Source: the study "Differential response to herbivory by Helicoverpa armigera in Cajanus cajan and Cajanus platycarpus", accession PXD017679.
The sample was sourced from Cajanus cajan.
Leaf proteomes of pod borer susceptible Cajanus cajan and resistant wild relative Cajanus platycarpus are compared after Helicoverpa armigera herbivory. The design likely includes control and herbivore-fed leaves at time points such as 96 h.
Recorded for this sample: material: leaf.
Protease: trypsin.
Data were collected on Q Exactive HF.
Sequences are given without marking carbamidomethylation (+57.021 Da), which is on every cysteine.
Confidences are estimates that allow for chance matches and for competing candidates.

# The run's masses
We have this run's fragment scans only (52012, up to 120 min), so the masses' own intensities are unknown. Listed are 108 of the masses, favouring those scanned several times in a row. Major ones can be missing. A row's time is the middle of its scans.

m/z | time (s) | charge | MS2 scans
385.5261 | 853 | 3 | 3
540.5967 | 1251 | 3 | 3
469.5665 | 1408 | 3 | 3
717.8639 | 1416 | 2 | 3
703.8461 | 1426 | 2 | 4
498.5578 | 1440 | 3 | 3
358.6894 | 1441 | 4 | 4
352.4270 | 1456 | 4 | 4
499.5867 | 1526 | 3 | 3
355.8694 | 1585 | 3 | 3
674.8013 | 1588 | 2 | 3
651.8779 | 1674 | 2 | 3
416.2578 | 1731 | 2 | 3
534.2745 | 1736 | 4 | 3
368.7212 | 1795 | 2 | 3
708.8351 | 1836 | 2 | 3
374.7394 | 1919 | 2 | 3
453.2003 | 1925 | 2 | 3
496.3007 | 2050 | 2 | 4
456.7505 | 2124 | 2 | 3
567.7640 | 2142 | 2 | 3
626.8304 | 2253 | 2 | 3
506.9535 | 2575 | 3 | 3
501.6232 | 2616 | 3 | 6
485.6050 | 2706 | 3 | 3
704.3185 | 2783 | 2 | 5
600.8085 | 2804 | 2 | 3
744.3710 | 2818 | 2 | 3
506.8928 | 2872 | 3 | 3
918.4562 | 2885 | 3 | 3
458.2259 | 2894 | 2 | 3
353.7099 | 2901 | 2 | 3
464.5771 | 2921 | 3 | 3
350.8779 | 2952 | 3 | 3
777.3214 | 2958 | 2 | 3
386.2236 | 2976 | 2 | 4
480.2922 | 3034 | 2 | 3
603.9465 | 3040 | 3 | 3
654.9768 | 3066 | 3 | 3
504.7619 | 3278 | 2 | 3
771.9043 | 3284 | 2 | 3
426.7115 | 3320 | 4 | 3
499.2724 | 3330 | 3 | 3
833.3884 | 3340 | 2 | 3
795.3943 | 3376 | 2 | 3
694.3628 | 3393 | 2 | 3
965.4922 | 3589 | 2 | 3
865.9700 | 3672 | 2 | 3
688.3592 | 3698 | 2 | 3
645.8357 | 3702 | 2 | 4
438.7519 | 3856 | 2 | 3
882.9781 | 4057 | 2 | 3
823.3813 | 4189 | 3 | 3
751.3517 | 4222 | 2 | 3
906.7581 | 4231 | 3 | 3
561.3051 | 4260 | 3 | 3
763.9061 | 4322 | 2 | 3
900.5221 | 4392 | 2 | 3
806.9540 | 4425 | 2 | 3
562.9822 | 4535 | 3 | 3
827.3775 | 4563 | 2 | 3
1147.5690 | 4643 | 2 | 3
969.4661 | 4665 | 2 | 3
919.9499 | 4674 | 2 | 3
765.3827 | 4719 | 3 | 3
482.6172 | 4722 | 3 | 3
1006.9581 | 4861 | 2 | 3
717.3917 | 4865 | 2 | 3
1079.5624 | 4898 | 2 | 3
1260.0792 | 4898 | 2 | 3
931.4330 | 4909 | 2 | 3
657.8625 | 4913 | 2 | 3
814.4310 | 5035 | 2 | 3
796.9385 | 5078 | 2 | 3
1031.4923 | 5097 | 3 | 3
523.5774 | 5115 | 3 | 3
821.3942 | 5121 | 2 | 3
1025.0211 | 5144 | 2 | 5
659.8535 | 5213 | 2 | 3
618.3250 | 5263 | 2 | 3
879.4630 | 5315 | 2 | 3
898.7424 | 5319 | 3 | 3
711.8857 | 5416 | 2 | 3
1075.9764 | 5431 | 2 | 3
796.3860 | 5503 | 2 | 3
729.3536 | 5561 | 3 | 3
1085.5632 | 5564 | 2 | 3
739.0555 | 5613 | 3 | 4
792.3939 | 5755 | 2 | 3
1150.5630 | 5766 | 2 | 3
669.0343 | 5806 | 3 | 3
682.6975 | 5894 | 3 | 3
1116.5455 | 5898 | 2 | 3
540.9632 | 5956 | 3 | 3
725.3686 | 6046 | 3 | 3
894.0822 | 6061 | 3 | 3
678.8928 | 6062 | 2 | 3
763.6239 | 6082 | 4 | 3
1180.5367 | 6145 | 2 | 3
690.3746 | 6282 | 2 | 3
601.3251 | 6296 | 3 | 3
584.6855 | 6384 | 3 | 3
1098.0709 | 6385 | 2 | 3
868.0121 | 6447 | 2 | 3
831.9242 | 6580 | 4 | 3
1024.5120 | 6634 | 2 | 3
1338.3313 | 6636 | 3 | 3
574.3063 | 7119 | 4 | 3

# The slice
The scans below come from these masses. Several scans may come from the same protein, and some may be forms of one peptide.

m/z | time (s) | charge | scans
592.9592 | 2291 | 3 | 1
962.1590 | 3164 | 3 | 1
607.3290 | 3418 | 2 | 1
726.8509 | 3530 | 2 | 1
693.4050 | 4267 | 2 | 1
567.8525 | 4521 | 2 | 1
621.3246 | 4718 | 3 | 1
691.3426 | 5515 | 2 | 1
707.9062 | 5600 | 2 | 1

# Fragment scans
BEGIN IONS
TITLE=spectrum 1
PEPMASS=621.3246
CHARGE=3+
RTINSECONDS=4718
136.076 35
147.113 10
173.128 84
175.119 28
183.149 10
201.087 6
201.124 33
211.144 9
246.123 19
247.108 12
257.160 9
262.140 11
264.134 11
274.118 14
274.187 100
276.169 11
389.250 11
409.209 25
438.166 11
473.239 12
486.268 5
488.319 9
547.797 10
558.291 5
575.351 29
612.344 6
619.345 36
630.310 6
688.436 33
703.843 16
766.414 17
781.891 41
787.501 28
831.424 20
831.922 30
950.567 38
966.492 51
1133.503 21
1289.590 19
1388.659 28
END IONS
Possible identities:
1. SIVGVFETQMQRPDVR, probability 0.90
Identified fragments: 173.128 = a2; 175.119 = y1; 201.124 = b2; 257.160 = y2-NH3; 274.187 = y2; 486.268 = y4; 630.310 = y10++; 703.843 = y11++; 781.891 = y13++; 831.424 = y14++; 831.922 = y14++ isotope

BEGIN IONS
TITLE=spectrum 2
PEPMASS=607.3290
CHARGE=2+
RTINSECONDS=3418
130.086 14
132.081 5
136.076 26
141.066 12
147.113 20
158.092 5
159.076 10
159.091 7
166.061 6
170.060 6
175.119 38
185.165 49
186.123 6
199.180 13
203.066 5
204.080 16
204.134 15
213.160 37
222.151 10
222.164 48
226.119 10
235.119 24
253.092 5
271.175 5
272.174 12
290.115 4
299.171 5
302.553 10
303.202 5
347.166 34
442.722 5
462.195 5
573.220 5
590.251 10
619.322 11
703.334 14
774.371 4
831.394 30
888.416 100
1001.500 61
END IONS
Possible identities:
1. VLIGGALQDGDR, probability 0.99
Identified fragments: 158.092 = y1-NH3; 175.119 = y1; 185.165 = a2; 213.160 = b2; 299.171 = int. IGGA; 347.166 = y3; 462.195 = y4; 573.220 = y5-NH3; 590.251 = y5; 703.334 = y6; 774.371 = y7; 831.394 = y8; 888.416 = y9; 1001.500 = y10

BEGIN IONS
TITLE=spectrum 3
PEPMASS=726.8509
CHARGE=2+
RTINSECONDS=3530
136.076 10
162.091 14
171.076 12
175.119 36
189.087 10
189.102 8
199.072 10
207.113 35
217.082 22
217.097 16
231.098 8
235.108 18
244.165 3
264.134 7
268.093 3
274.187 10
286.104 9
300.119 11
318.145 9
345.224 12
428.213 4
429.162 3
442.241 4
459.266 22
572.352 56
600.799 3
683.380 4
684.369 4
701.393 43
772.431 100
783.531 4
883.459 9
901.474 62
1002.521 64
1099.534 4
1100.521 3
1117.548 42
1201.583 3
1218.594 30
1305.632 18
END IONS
Possible identities: unassigned

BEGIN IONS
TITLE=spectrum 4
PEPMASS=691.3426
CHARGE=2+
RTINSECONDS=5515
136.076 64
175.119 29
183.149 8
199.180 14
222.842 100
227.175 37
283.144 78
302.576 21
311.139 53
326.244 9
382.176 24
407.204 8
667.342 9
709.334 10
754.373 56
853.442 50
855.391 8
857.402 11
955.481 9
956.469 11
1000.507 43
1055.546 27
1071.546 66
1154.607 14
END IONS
Possible identities:
1. FYAFVSYLSER, probability 0.99
Identified fragments: 136.076 = Imm-Y; 175.119 = y1; 283.144 = a2; 311.139 = b2; 382.176 = b3; 667.342 = y5; 754.373 = y6; 853.442 = y7; 1000.507 = y8; 1071.546 = y9

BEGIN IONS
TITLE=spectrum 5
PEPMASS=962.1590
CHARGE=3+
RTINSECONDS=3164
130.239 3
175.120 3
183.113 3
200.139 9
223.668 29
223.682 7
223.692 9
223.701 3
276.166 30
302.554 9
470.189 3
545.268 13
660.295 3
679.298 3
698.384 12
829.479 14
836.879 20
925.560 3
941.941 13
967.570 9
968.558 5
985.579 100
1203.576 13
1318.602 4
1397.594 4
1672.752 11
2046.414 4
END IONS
Possible identities: unassigned

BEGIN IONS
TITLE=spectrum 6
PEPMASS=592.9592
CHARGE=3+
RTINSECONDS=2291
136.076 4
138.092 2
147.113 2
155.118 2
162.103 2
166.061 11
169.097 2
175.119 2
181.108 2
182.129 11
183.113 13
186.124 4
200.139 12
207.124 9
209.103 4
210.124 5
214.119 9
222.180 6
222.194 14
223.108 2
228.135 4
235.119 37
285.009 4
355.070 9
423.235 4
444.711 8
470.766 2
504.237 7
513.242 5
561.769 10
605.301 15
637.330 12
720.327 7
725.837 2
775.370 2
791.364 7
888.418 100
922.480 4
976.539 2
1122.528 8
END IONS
Possible identities:
1. QVVNVDPHPADSASGAGR, probability 0.99
Identified fragments: 169.097 = int. PA; 175.119 = y1; 186.124 = int. VN-CO; 200.139 = a2; 207.124 = int. PH-CO; 210.124 = b2-H2O; 214.119 = int. VN; 228.135 = b2; 235.119 = int. PH; 423.235 = b4-H2O; 444.711 = y10++; 504.237 = y11-H2O++; 513.242 = y11++; 561.769 = y12++; 605.301 = y7; 637.330 = b6-H2O; 720.327 = y8; 725.837 = y15++; 775.370 = y16++; 791.364 = y9; 888.418 = y10; 1122.528 = y12

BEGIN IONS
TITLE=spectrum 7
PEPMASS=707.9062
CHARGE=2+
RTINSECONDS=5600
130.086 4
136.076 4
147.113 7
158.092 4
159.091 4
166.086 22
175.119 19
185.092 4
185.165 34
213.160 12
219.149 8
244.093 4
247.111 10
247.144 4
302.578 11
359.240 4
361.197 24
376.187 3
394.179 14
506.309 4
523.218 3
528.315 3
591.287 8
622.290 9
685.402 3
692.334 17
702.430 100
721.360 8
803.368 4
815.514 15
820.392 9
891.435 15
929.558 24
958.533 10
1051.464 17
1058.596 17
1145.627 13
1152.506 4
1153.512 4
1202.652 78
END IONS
Possible identities:
1. VLGSENLPVFALR, probability 0.99
Identified fragments: 158.092 = y1-NH3; 175.119 = y1; 185.165 = a2; 213.160 = b2; 219.149 = int. VF-CO; 244.093 = int. EN; 247.144 = int. VF; 359.240 = y3; 506.309 = y4; 528.315 = int. PVFAL; 685.402 = y6-NH3; 702.430 = y6; 815.514 = y7; 929.558 = y8; 1058.596 = y9; 1145.627 = y10; 1202.652 = y11

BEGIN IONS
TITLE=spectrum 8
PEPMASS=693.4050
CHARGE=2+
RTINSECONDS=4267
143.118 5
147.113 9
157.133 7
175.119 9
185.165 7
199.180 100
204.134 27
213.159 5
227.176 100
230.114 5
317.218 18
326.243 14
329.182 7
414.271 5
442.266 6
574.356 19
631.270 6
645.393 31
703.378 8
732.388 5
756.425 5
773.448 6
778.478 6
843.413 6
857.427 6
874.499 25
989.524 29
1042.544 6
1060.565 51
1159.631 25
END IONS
Possible identities:
1. LLVADTQAGSLIGK, probability 0.99
Identified fragments: 147.113 = y1; 185.165 = int. LV-CO; 199.180 = a2; 204.134 = y2; 213.159 = int. LV; 227.176 = b2; 230.114 = int. TQ; 317.218 = y3; 326.243 = b3; 329.182 = int. AGSL; 574.356 = y6; 645.393 = y7; 756.425 = y8-NH3; 773.448 = y8; 874.499 = y9; 989.524 = y10; 1042.544 = y11-H2O; 1060.565 = y11; 1159.631 = y12

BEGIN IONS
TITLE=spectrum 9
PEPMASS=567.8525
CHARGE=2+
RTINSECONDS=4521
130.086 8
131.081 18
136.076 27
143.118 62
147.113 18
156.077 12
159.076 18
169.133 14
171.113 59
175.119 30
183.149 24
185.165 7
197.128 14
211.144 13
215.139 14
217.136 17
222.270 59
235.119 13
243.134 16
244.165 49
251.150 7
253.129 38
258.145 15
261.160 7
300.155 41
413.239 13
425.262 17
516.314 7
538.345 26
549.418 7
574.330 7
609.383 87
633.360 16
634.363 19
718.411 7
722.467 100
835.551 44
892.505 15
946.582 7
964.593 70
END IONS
Possible identities:
1. AVELIAIHLR, probability 0.99
Identified fragments: 143.118 = a2; 171.113 = b2; 175.119 = y1; 215.139 = int. EL-CO; 243.134 = int. EL; 251.150 = int. IH; 300.155 = b3; 413.239 = b4; 425.262 = y3; 538.345 = y4; 609.383 = y5; 722.467 = y6; 835.551 = y7; 946.582 = y8-H2O; 964.593 = y8

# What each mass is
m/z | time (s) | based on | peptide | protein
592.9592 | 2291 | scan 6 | QVVNVDPHPADSASGAGR | Poly(RC)-binding protein 1 (A0A151S3A0)
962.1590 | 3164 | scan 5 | unknown | -
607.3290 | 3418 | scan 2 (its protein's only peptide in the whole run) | VLIGGALQDGDR | 6-phosphofructo-2-kinase/fructose-2, 6-biphosphatase 1 (A0A151RT60) (rests on one peptide)
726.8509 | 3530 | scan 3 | unknown | -
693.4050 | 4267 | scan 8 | LLVADTQAGSLIGK | Poly(RC)-binding protein 1 (A0A151S3A0)
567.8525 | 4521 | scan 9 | AVELIAIHLR | Poly(RC)-binding protein 1 (A0A151S3A0)
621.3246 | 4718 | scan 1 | SIVGVFETQMQRPDVR | Poly(RC)-binding protein 1 (A0A151S3A0)
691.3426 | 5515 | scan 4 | FYAFVSYLSER | RRM domain-containing protein (A0A151TY51)
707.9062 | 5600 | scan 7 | VLGSENLPVFALR | a variant or close relative of Poly(RC)-binding protein 1 (A0A151S3A0)

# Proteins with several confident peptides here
- Scans 1, 6, 7, 8 and 9: 5 peptides of Poly(RC)-binding protein 1 (KK1_029074, A0A151S3A0) or of its close relatives.